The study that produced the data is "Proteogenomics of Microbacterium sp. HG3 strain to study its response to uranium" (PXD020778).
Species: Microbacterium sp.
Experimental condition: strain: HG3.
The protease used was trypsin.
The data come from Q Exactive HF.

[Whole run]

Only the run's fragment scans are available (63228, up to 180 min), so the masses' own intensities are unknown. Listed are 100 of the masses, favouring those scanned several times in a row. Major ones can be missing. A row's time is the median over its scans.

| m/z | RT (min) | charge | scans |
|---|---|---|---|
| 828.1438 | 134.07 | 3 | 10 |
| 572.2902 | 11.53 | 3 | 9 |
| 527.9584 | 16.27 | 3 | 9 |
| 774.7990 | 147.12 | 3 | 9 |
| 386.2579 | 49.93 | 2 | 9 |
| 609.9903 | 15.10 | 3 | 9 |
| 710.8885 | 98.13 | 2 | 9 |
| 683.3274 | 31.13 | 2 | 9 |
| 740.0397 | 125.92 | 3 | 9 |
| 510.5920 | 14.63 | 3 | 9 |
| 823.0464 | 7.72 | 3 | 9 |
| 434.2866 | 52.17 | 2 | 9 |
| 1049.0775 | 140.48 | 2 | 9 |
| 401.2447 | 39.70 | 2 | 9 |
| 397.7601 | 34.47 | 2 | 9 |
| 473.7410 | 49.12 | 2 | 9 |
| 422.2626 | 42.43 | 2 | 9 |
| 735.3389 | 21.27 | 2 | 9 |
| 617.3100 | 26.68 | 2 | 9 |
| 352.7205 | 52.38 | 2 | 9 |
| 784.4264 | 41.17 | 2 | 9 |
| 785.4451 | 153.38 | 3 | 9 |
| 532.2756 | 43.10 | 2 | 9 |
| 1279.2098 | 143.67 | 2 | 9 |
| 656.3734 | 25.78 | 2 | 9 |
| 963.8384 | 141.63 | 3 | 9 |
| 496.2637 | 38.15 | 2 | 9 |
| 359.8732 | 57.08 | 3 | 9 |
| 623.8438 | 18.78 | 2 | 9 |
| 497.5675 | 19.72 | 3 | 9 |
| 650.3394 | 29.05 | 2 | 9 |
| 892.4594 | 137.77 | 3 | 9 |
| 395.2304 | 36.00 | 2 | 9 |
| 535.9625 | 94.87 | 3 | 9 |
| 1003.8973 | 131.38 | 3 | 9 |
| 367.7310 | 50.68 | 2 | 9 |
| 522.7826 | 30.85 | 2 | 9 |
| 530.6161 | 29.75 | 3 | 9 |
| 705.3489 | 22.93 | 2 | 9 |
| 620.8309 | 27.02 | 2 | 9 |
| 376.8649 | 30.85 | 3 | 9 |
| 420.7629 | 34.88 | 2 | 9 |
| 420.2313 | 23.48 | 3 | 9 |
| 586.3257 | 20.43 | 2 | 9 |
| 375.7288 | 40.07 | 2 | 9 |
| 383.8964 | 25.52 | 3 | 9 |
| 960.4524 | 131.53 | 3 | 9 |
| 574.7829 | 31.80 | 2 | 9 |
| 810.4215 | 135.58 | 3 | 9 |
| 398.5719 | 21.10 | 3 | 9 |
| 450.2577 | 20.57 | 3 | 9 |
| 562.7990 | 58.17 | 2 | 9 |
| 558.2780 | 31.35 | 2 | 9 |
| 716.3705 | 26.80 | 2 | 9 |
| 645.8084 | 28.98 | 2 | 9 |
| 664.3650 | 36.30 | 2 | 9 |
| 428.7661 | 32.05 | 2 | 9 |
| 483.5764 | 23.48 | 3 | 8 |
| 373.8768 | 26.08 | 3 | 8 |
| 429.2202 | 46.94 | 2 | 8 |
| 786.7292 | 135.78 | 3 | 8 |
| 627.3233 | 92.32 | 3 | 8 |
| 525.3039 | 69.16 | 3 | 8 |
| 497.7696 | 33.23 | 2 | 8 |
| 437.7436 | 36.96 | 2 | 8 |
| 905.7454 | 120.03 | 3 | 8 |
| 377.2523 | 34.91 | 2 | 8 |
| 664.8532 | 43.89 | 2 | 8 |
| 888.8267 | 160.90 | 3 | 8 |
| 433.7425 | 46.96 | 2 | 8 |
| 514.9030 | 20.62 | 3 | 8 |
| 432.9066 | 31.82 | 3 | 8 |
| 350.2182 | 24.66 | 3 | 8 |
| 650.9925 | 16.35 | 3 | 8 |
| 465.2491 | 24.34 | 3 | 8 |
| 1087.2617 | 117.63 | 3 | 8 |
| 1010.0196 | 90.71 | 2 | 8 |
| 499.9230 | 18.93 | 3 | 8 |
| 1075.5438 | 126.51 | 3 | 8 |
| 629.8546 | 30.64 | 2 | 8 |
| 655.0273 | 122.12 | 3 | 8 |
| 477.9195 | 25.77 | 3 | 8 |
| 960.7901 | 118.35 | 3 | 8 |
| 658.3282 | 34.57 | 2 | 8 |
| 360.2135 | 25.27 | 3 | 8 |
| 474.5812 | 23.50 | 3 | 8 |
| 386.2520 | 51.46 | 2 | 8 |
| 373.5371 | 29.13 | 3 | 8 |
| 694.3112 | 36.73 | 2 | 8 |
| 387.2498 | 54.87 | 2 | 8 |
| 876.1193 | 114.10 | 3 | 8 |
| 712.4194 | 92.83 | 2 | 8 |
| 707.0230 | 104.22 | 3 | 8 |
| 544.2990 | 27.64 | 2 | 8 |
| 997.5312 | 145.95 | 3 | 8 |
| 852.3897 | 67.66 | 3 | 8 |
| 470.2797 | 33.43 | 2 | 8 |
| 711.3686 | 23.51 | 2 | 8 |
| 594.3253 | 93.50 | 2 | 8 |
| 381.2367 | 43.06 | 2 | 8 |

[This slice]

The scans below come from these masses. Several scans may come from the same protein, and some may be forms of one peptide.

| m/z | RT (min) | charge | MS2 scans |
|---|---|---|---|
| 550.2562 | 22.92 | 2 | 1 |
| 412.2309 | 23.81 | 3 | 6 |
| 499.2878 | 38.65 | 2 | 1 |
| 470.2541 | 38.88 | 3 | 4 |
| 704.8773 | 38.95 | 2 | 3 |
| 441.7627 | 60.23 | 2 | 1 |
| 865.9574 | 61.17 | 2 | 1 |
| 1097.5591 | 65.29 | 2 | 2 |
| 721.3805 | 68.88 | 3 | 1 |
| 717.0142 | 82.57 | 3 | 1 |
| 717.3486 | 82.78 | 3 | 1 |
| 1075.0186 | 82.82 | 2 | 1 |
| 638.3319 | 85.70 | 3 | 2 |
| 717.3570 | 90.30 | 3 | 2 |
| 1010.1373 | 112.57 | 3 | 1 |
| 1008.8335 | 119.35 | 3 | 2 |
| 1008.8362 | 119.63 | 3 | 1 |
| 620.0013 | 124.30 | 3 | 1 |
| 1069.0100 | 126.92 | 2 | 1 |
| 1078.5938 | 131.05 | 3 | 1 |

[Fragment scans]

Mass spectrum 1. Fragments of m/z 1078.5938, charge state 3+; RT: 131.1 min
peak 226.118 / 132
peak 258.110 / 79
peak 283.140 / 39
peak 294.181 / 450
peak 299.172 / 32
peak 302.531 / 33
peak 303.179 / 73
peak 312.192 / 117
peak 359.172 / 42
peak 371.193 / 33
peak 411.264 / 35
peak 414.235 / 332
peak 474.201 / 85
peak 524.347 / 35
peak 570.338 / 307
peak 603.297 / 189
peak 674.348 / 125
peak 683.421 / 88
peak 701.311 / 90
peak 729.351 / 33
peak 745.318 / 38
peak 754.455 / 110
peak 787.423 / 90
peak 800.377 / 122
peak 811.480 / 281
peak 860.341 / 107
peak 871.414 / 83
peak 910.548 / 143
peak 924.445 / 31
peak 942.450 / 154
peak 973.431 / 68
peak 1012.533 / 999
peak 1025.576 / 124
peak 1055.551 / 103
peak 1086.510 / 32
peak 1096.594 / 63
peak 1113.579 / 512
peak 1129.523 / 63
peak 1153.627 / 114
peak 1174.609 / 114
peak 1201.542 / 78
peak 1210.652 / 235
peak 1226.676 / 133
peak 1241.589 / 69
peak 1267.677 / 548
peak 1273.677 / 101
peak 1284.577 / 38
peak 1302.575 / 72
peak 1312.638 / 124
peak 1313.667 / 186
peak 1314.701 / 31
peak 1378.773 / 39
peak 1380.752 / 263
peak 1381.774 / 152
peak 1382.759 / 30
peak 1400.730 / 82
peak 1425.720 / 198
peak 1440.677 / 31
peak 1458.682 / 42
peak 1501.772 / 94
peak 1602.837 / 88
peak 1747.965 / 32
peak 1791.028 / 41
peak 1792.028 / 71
Annotation: nothing assigned
Plausible peptides: none found

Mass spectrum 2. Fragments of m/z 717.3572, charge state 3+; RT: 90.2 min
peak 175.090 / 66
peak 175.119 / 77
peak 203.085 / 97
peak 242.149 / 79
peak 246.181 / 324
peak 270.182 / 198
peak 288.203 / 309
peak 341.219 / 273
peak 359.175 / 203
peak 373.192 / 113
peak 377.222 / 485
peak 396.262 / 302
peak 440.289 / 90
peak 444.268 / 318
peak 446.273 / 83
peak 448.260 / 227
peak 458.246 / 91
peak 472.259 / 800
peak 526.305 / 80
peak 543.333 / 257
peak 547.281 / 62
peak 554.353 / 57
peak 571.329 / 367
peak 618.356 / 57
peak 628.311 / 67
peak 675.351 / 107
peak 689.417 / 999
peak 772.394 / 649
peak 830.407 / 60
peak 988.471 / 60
Annotation: a2 (175.09), y1 (175.12), b2 (203.09), int LGA (242.15), int VLG (270.18), y2 (288.20), int VLGA (341.22), y5 (547.28), y8 (772.39), b9 (830.41), y10 (988.47)
Plausible peptides: {"MATGEVLGALAM[Oxidation]TDPGAGSDLR picked at isotope +1": "90%"}
Protein: Acyl-CoA dehydrogenase family protein (PWF71_02580, A0AAJ6APV2, Microbacterium maritypicum)

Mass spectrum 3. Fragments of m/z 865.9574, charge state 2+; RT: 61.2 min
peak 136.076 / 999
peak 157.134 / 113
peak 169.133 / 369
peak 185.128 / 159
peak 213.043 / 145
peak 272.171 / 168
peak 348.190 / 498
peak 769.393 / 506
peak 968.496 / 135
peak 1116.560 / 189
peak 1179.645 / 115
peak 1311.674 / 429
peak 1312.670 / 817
Annotation: immonium Y (136.08), a2 (157.13), b2 (185.13), b3 (348.19), y7 (769.39), y9 (968.50), y12 (1311.67), y12 M+1 (1312.67)
Plausible peptides: {"ALYAPVFAQPQPNSAR picked at isotope +1": "90%"}
Protein: Helix-turn-helix transcriptional regulator (NMQ05_17510, A0ACD4B5K5, Microbacterium maritypicum)

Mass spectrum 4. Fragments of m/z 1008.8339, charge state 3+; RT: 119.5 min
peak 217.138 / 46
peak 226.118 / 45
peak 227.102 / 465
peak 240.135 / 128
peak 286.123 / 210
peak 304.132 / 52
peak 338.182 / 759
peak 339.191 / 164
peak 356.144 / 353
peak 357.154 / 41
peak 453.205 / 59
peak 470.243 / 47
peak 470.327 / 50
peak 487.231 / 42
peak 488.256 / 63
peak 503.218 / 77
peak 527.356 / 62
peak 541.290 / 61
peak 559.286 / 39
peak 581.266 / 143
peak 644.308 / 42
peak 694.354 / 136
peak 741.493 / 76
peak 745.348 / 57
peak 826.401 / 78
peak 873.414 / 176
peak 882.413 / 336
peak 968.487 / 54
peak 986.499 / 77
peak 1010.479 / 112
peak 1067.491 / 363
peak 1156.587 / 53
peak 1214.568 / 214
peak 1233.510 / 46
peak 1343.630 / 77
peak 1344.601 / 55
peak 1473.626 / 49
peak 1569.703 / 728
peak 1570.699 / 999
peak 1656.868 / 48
Annotation: int PE (227.10), b3-H2O (286.12), b3 (304.13), y2 (338.18), int PEE (356.14), y3 (453.21), b5-H2O (470.24), b5 (488.26), b6-H2O (541.29), b6 (559.29), y4 (581.27), y5 (694.35), b8 (745.35), b10 (873.41), y7 (882.41), b11-H2O (968.49), b11 (986.50), y9 (1010.48), y10 (1067.49), b13 (1156.59), y11 (1214.57), y14 (1569.70), y14 M+1 (1570.70)
Plausible peptides: {"ATMLAAGEAGLIGLSVPEEFGGAGMLQDYR": "99%"}
Protein: Acyl-CoA dehydrogenase family protein (PWF71_02580, A0AAJ6APV2, Microbacterium maritypicum)

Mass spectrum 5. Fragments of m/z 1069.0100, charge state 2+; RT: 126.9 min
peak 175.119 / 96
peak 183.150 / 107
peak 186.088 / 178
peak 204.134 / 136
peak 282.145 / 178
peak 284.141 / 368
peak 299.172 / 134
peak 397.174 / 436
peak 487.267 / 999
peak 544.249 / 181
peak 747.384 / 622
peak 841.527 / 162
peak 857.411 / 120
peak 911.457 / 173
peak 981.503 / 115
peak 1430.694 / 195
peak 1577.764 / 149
Annotation: b2 (186.09), y2 (204.13), b3-NH3 (282.15), int PW (284.14), b3 (299.17), b4-NH3 (397.17), y4 (487.27), y6 (747.38)
Plausible peptides: {"QGLDFFTEAFAYPYPWGK": "90%"}

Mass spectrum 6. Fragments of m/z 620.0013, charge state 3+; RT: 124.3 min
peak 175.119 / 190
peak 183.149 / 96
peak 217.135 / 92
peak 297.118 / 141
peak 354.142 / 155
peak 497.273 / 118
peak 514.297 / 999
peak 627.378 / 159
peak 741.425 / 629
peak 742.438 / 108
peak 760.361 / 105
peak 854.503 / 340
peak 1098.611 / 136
Annotation: y1 (175.12), b3-H2O (297.12), b4-H2O (354.14), y4-NH3 (497.27), y4 (514.30), y5 (627.38), y6 (741.43), b7 (760.36), y7 (854.50)
Plausible peptides: {"EGQGFIQLMLNLPLER": "90%"}
Protein: Acyl-CoA dehydrogenase family protein (PWF71_02580, A0AAJ6APV2, Microbacterium maritypicum)

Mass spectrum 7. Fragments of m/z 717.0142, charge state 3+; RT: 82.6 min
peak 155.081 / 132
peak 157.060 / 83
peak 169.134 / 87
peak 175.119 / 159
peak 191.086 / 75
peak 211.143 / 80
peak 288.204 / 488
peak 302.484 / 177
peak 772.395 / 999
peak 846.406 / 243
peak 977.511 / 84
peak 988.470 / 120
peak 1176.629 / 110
Annotation: b2-CH4SO (155.08), y1 (175.12), a2 (191.09), y2 (288.20), y8 (772.40), b9 (846.41), y10 (988.47)
Plausible peptides: {"M[Oxidation]ATGEVLGALAMTDPGAGSDLR": "55%", "anything else": "45%"}
Protein: Acyl-CoA dehydrogenase family protein (PWF71_02580, A0AAJ6APV2, Microbacterium maritypicum), if the peptide is right

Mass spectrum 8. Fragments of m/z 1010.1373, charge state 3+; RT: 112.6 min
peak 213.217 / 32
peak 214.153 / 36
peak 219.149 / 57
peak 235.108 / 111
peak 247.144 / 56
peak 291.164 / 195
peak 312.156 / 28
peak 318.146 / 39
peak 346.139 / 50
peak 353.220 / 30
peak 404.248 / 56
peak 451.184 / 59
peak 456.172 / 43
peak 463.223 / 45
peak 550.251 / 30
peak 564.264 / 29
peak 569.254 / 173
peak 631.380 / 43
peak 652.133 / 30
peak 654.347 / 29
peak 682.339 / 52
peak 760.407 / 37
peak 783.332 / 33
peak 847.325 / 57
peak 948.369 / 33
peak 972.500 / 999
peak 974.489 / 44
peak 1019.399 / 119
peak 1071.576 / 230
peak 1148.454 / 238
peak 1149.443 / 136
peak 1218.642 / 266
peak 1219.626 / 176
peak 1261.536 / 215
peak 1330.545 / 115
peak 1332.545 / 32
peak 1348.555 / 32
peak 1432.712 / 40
Annotation: int VF-CO (219.15), int SF (235.11), int VF (247.14), y3 (291.16), int VPD (312.16), y4 (404.25), int SFTD (451.18), int PDEN (456.17), int PDENL (569.25), y6 (631.38), int PDENLI (682.34), y7 (760.41), b7 (847.33), b8 (948.37), y9 (972.50), b9 (1019.40), y10 (1071.58), b10 (1148.45), y11 (1218.64), b11 (1261.54), b12-H2O (1330.55), b12 (1348.56), y13 (1432.71)
Plausible peptides: {"M[Oxidation]GFHGWDTAELSFTDVFVPDENLISGK": "98%"}
Protein: Acyl-CoA dehydrogenase family protein (PWF71_02580, A0AAJ6APV2, Microbacterium maritypicum)

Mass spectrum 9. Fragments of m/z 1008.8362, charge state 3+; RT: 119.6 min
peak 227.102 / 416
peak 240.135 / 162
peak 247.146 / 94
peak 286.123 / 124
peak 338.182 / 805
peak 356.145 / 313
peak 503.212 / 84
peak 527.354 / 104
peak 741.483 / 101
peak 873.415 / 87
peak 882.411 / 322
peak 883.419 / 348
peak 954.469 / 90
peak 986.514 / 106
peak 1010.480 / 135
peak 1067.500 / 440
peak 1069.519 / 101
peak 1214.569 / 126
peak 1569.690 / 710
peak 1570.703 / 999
The same precursor as scan 4 and at about the same time. The peaks in common include that scan's b10, b11, y2, y7, y9, y10, y11 and y14.
Annotation: int PE (227.10), b3-H2O (286.12), y2 (338.18), int PEE (356.15), int PEEF (503.21), b10 (873.42), y7 (882.41), y7 M+1 (883.42), y18-H2O²⁺ (954.47), b11 (986.51), y9 (1010.48), y10 (1067.50), y11 (1214.57), y14 (1569.69), y14 M+1 (1570.70)
Plausible peptides: {"ATMLAAGEAGLIGLSVPEEFGGAGMLQDYR": "90%"}
Protein: Acyl-CoA dehydrogenase family protein (PWF71_02580, A0AAJ6APV2, Microbacterium maritypicum)

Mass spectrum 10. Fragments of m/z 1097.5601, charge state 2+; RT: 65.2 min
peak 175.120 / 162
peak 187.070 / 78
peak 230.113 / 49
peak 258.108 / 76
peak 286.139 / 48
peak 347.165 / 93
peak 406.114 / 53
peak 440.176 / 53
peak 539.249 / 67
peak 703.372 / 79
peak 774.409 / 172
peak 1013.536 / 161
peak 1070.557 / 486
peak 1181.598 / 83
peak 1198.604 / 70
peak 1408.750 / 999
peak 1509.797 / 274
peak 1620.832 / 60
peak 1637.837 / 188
Annotation: y1 (175.12), int GE (187.07), int QT (230.11), int AGE (258.11), int GEV (286.14), y3 (347.17), b5-H2O (440.18), b6-H2O (539.25), y7 (703.37), y8 (774.41), y11 (1013.54), y12 (1070.56), y13 (1198.60), y15 (1408.75), y16 (1509.80), y17-NH3 (1620.83)
Plausible peptides: {"EAAGEVQTPLQGPAAASLGVGDR": "90%"}

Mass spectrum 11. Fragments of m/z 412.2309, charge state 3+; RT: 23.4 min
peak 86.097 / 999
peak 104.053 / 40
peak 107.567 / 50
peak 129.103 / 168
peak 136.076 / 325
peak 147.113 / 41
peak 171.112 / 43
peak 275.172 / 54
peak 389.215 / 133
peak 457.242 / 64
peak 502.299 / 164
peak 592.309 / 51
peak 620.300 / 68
Annotation: immonium L/I (86.10), y1-H2O (129.10), immonium Y (136.08), y1 (147.11), y3 (275.17), y4 (389.22), b5 (457.24), y5 (502.30), a6 (592.31), b6 (620.30)
Plausible peptides: {"KVDGGYILNGAK": "99%"}
Protein: Acyl-CoA dehydrogenase family protein (PWF71_02580, A0AAJ6APV2, Microbacterium maritypicum)

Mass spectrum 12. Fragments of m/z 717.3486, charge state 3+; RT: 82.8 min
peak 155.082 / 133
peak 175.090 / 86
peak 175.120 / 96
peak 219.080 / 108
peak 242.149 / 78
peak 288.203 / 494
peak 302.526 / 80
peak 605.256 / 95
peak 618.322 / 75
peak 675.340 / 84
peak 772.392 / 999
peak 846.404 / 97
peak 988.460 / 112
Annotation: b2-CH4SO (155.08), y1 (175.12), b2 (219.08), int LGA (242.15), y2 (288.20), b6 (605.26), y6 (618.32), y7 (675.34), y8 (772.39), b9 (846.40), y10 (988.46)
Plausible peptides: {"M[Oxidation]ATGEVLGALAMTDPGAGSDLR picked at isotope +1": "90%"}
Protein: Acyl-CoA dehydrogenase family protein (PWF71_02580, A0AAJ6APV2, Microbacterium maritypicum)

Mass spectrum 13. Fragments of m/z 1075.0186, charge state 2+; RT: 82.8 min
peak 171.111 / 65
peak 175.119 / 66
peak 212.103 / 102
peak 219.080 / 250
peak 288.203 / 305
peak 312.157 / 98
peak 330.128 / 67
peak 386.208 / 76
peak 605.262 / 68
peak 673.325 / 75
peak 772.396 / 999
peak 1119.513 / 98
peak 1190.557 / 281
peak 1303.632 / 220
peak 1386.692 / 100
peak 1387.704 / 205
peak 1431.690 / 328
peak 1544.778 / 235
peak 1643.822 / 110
Annotation: int LG (171.11), y1 (175.12), b2 (219.08), y2 (288.20), y3-NH3 (386.21), b6 (605.26), y8 (772.40), y11 (1119.51), y12 (1190.56), y13 (1303.63), y15 (1431.69), y16 (1544.78)
Plausible peptides: {"M[Oxidation]ATGEVLGALAMTDPGAGSDLR": "90%"}
Protein: Acyl-CoA dehydrogenase family protein (PWF71_02580, A0AAJ6APV2, Microbacterium maritypicum)

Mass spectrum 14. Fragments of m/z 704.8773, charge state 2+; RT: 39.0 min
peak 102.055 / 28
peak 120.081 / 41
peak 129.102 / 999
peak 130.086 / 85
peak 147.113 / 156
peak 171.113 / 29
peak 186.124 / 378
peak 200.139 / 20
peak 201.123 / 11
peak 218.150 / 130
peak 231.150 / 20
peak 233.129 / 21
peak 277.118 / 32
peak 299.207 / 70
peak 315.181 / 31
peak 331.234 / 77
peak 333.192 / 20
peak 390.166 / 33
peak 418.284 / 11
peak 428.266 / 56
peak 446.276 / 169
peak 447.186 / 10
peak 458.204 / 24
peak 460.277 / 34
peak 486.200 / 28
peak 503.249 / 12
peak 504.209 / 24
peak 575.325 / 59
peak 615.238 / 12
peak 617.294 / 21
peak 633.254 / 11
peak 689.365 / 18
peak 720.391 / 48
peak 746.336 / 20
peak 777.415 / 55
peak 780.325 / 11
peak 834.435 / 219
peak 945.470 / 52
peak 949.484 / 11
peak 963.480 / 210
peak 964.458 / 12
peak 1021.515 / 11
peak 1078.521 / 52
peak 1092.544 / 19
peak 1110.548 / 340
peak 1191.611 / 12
Annotation: immonium E (102.06), immonium F (120.08), y1-H2O (129.10), y1-NH3 (130.09), y1 (147.11), b2 (171.11), int GK (186.12), y2-H2O (200.14), y2-NH3 (201.12), y2 (218.15), int FE (277.12), b3 (299.21), y3 (331.23), int GKF (333.19), int PYE (390.17), a4 (418.28), b4-H2O (428.27), b4 (446.28), int GPYE (447.19), y4 (460.28), int PYEL (503.25), b7 (689.37), y6 (720.39), y7 (777.42), y8 (834.44), y9-H2O (945.47), b9 (949.48), y9 (963.48), b10 (1078.52), y10-H2O (1092.54), y10 (1110.55), b11 (1191.61)
Plausible peptides: {"LGKFEGGPYELAK": "99%"}

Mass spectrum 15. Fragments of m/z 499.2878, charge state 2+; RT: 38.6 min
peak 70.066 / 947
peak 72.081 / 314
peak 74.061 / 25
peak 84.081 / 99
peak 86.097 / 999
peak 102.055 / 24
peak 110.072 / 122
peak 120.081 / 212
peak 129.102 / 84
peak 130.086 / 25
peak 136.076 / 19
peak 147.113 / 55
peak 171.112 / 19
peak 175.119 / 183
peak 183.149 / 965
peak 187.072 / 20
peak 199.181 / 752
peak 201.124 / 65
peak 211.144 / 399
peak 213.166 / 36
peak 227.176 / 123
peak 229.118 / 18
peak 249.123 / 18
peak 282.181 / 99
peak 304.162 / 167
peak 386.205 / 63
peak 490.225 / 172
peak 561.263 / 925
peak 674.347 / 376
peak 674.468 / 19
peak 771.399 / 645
Annotation: immonium P (70.07), immonium L/I (86.10), immonium E (102.06), y1 (175.12), int IP-CO (183.15), int GE (187.07), a2 (199.18), int IP (211.14), b2 (227.18), int PLA (282.18), y2 (304.16), y7²⁺ (386.21), y4 (490.23), y5 (561.26), y6 (674.35), y7 (771.40)
Plausible peptides: {"LIPLAGEER": "99%"}

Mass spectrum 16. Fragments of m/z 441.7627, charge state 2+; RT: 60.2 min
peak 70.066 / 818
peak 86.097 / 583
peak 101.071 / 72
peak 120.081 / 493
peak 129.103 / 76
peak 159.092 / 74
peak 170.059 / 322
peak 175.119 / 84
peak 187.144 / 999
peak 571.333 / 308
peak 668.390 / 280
Annotation: immonium P (70.07), immonium L/I (86.10), immonium W (159.09), y1 (175.12), a2 (187.14), y4 (571.33), y5 (668.39)
Plausible peptides: {"TLPPWIR": "95%"}

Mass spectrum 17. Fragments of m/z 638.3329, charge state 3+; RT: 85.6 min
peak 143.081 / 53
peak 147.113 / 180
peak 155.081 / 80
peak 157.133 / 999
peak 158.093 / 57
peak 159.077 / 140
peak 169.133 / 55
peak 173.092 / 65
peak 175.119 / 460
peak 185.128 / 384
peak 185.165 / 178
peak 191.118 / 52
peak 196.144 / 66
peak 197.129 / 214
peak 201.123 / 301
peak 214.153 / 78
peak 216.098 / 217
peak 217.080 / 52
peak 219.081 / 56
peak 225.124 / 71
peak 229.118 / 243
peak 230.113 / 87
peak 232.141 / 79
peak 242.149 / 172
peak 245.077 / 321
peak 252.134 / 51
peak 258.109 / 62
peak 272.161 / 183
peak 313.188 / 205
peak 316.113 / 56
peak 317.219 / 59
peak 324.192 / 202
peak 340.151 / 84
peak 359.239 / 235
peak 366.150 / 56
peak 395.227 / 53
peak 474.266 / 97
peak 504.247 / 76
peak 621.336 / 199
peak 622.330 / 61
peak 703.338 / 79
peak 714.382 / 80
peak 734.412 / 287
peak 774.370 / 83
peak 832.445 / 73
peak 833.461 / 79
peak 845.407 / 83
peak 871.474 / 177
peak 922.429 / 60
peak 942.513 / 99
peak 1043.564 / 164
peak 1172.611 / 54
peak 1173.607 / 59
Annotation: int TA-H2O (155.08), a2 (157.13), y1-NH3 (158.09), int TA (173.09), y1 (175.12), b2 (185.13), int LD-CO (201.12), int LQ-CO (214.15), int DE-CO (217.08), int LD (229.12), int LQ (242.15), int DE (245.08), b3 (313.19), int DEA (316.11), y3 (359.24), y4 (474.27), y5 (621.34), y11²⁺ (622.33), y6 (734.41), y7 (871.47), y8 (942.51), y9 (1043.56), y10 (1172.61), y10 M+1 (1173.61)
Plausible peptides: {"ALQLDEAETAHLFDLAR": "99%"}
Protein: Helix-turn-helix transcriptional regulator (NMQ05_17510, A0ACD4B5K5, Microbacterium maritypicum)

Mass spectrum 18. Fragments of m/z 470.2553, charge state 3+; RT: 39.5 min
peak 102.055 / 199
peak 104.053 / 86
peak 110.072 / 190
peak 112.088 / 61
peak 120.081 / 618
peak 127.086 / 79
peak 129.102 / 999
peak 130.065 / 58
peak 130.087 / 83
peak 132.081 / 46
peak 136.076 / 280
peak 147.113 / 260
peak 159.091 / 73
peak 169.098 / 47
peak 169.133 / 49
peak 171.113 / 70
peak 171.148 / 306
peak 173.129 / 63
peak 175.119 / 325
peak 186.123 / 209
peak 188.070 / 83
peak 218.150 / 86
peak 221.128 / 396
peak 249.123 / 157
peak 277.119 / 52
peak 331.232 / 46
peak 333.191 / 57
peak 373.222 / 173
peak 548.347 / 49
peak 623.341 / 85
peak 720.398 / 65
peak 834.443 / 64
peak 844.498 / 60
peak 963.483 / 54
Same neutral mass as scan 14, in a different charge state. Shared peaks include scan 14's b2, y1, y2, y3, y6, y8 and y9.
Annotation: immonium E (102.06), immonium F (120.08), y1-H2O (129.10), y1-NH3 (130.09), immonium Y (136.08), y1 (147.11), b2 (171.11), y2 (218.15), y3 (331.23), int GKF (333.19), y5 (623.34), y6 (720.40), y8 (834.44), y9 (963.48)
Plausible peptides: {"LGKFEGGPYELAK": "99%"}

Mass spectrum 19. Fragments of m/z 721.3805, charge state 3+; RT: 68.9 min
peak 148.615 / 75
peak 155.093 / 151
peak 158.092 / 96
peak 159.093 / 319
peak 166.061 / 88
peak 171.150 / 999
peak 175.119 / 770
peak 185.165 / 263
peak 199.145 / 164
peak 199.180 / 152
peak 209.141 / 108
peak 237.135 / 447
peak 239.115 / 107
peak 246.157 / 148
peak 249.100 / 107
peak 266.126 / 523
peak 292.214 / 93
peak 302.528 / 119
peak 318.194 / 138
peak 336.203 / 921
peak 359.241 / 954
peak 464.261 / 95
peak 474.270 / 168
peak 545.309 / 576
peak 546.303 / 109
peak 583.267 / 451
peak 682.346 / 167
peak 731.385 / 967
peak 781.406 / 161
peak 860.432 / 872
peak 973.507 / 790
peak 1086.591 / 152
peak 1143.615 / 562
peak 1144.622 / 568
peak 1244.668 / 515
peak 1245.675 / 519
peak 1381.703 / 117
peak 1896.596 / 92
Annotation: y1-NH3 (158.09), immonium W (159.09), a2 (171.15), y1 (175.12), b2 (199.15), int VH-CO (209.14), int VH (237.14), int HT (239.12), y2 (246.16), int HQ (266.13), b3-H2O (318.19), b3 (336.20), y3 (359.24), b4 (464.26), y4 (474.27), y5 (545.31), b6 (682.35), y6 (731.39), b7 (781.41), y7 (860.43), y8 (973.51), y9 (1086.59), y10 (1143.62), y10 M+1 (1144.62), y11 (1244.67), y11 M+1 (1245.68), y12 (1381.70)
Plausible peptides: {"VVHQSMVHTGLLEWADIAR": "99%"}

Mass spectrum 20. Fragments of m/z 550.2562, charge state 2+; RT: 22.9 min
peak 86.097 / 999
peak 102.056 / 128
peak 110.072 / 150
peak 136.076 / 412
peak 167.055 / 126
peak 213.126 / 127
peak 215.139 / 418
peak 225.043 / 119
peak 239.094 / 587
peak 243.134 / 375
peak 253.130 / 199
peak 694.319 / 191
Annotation: immonium L/I (86.10), immonium E (102.06), immonium H (110.07), immonium Y (136.08), a2 (215.14), b2 (243.13), y2 (253.13), y6 (694.32)
Plausible peptides: {"IEYPENTPH": "90%"}

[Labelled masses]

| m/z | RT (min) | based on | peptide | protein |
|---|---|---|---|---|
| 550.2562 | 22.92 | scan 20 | IEYPENTPH | - |
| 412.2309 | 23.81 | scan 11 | KVDGGYILNGAK | Acyl-CoA dehydrogenase family protein (A0AAJ6APV2) |
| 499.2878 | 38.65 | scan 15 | LIPLAGEER | - |
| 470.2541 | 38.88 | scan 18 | LGKFEGGPYELAK | - |
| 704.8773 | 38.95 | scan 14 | LGKFEGGPYELAK | - |
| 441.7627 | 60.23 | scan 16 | TLPPWIR | - |
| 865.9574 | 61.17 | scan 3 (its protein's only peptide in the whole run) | ALYAPVFAQPQPNSAR picked at isotope +1 | Helix-turn-helix transcriptional regulator (A0ACD4B5K5) (rests on one peptide) |
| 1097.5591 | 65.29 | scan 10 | EAAGEVQTPLQGPAAASLGVGDR | - |
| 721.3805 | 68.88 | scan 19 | VVHQSMVHTGLLEWADIAR | - |
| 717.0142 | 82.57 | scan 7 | M[Oxidation]ATGEVLGALAMTDPGAGSDLR (uncertain) | Acyl-CoA dehydrogenase family protein (A0AAJ6APV2), if the peptide is right |
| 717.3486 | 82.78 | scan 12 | M[Oxidation]ATGEVLGALAMTDPGAGSDLR picked at isotope +1 | Acyl-CoA dehydrogenase family protein (A0AAJ6APV2) |
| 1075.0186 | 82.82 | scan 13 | M[Oxidation]ATGEVLGALAMTDPGAGSDLR | Acyl-CoA dehydrogenase family protein (A0AAJ6APV2) |
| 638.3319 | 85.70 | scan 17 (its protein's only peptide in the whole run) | ALQLDEAETAHLFDLAR | Helix-turn-helix transcriptional regulator (A0ACD4B5K5) (rests on one peptide) |
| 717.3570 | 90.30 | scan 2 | MATGEVLGALAM[Oxidation]TDPGAGSDLR picked at isotope +1 | Acyl-CoA dehydrogenase family protein (A0AAJ6APV2) |
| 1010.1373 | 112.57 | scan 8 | M[Oxidation]GFHGWDTAELSFTDVFVPDENLISGK | Acyl-CoA dehydrogenase family protein (A0AAJ6APV2) |
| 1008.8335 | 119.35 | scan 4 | ATMLAAGEAGLIGLSVPEEFGGAGMLQDYR | Acyl-CoA dehydrogenase family protein (A0AAJ6APV2) |
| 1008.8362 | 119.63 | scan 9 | ATMLAAGEAGLIGLSVPEEFGGAGMLQDYR | Acyl-CoA dehydrogenase family protein (A0AAJ6APV2) |
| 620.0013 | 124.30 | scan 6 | EGQGFIQLMLNLPLER | Acyl-CoA dehydrogenase family protein (A0AAJ6APV2) |
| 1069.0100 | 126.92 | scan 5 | QGLDFFTEAFAYPYPWGK | - |
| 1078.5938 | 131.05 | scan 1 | unlabelled | - |

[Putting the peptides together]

- Scans 2, 4, 6, 8, 9, 11, 12 and 13: 5 peptides of Acyl-CoA dehydrogenase family protein (PWF71_02580, A0AAJ6APV2, Microbacterium maritypicum). These scans cover residues 42-71, 119-140, 148-159 and 207-249 of its 387 residues. Scan 7 may belong here too.
- Scans 3 and 17: 2 peptides of Helix-turn-helix transcriptional regulator (NMQ05_17510, A0ACD4B5K5, Microbacterium maritypicum). These scans cover residues 75-91 and 143-158 of its 296 residues.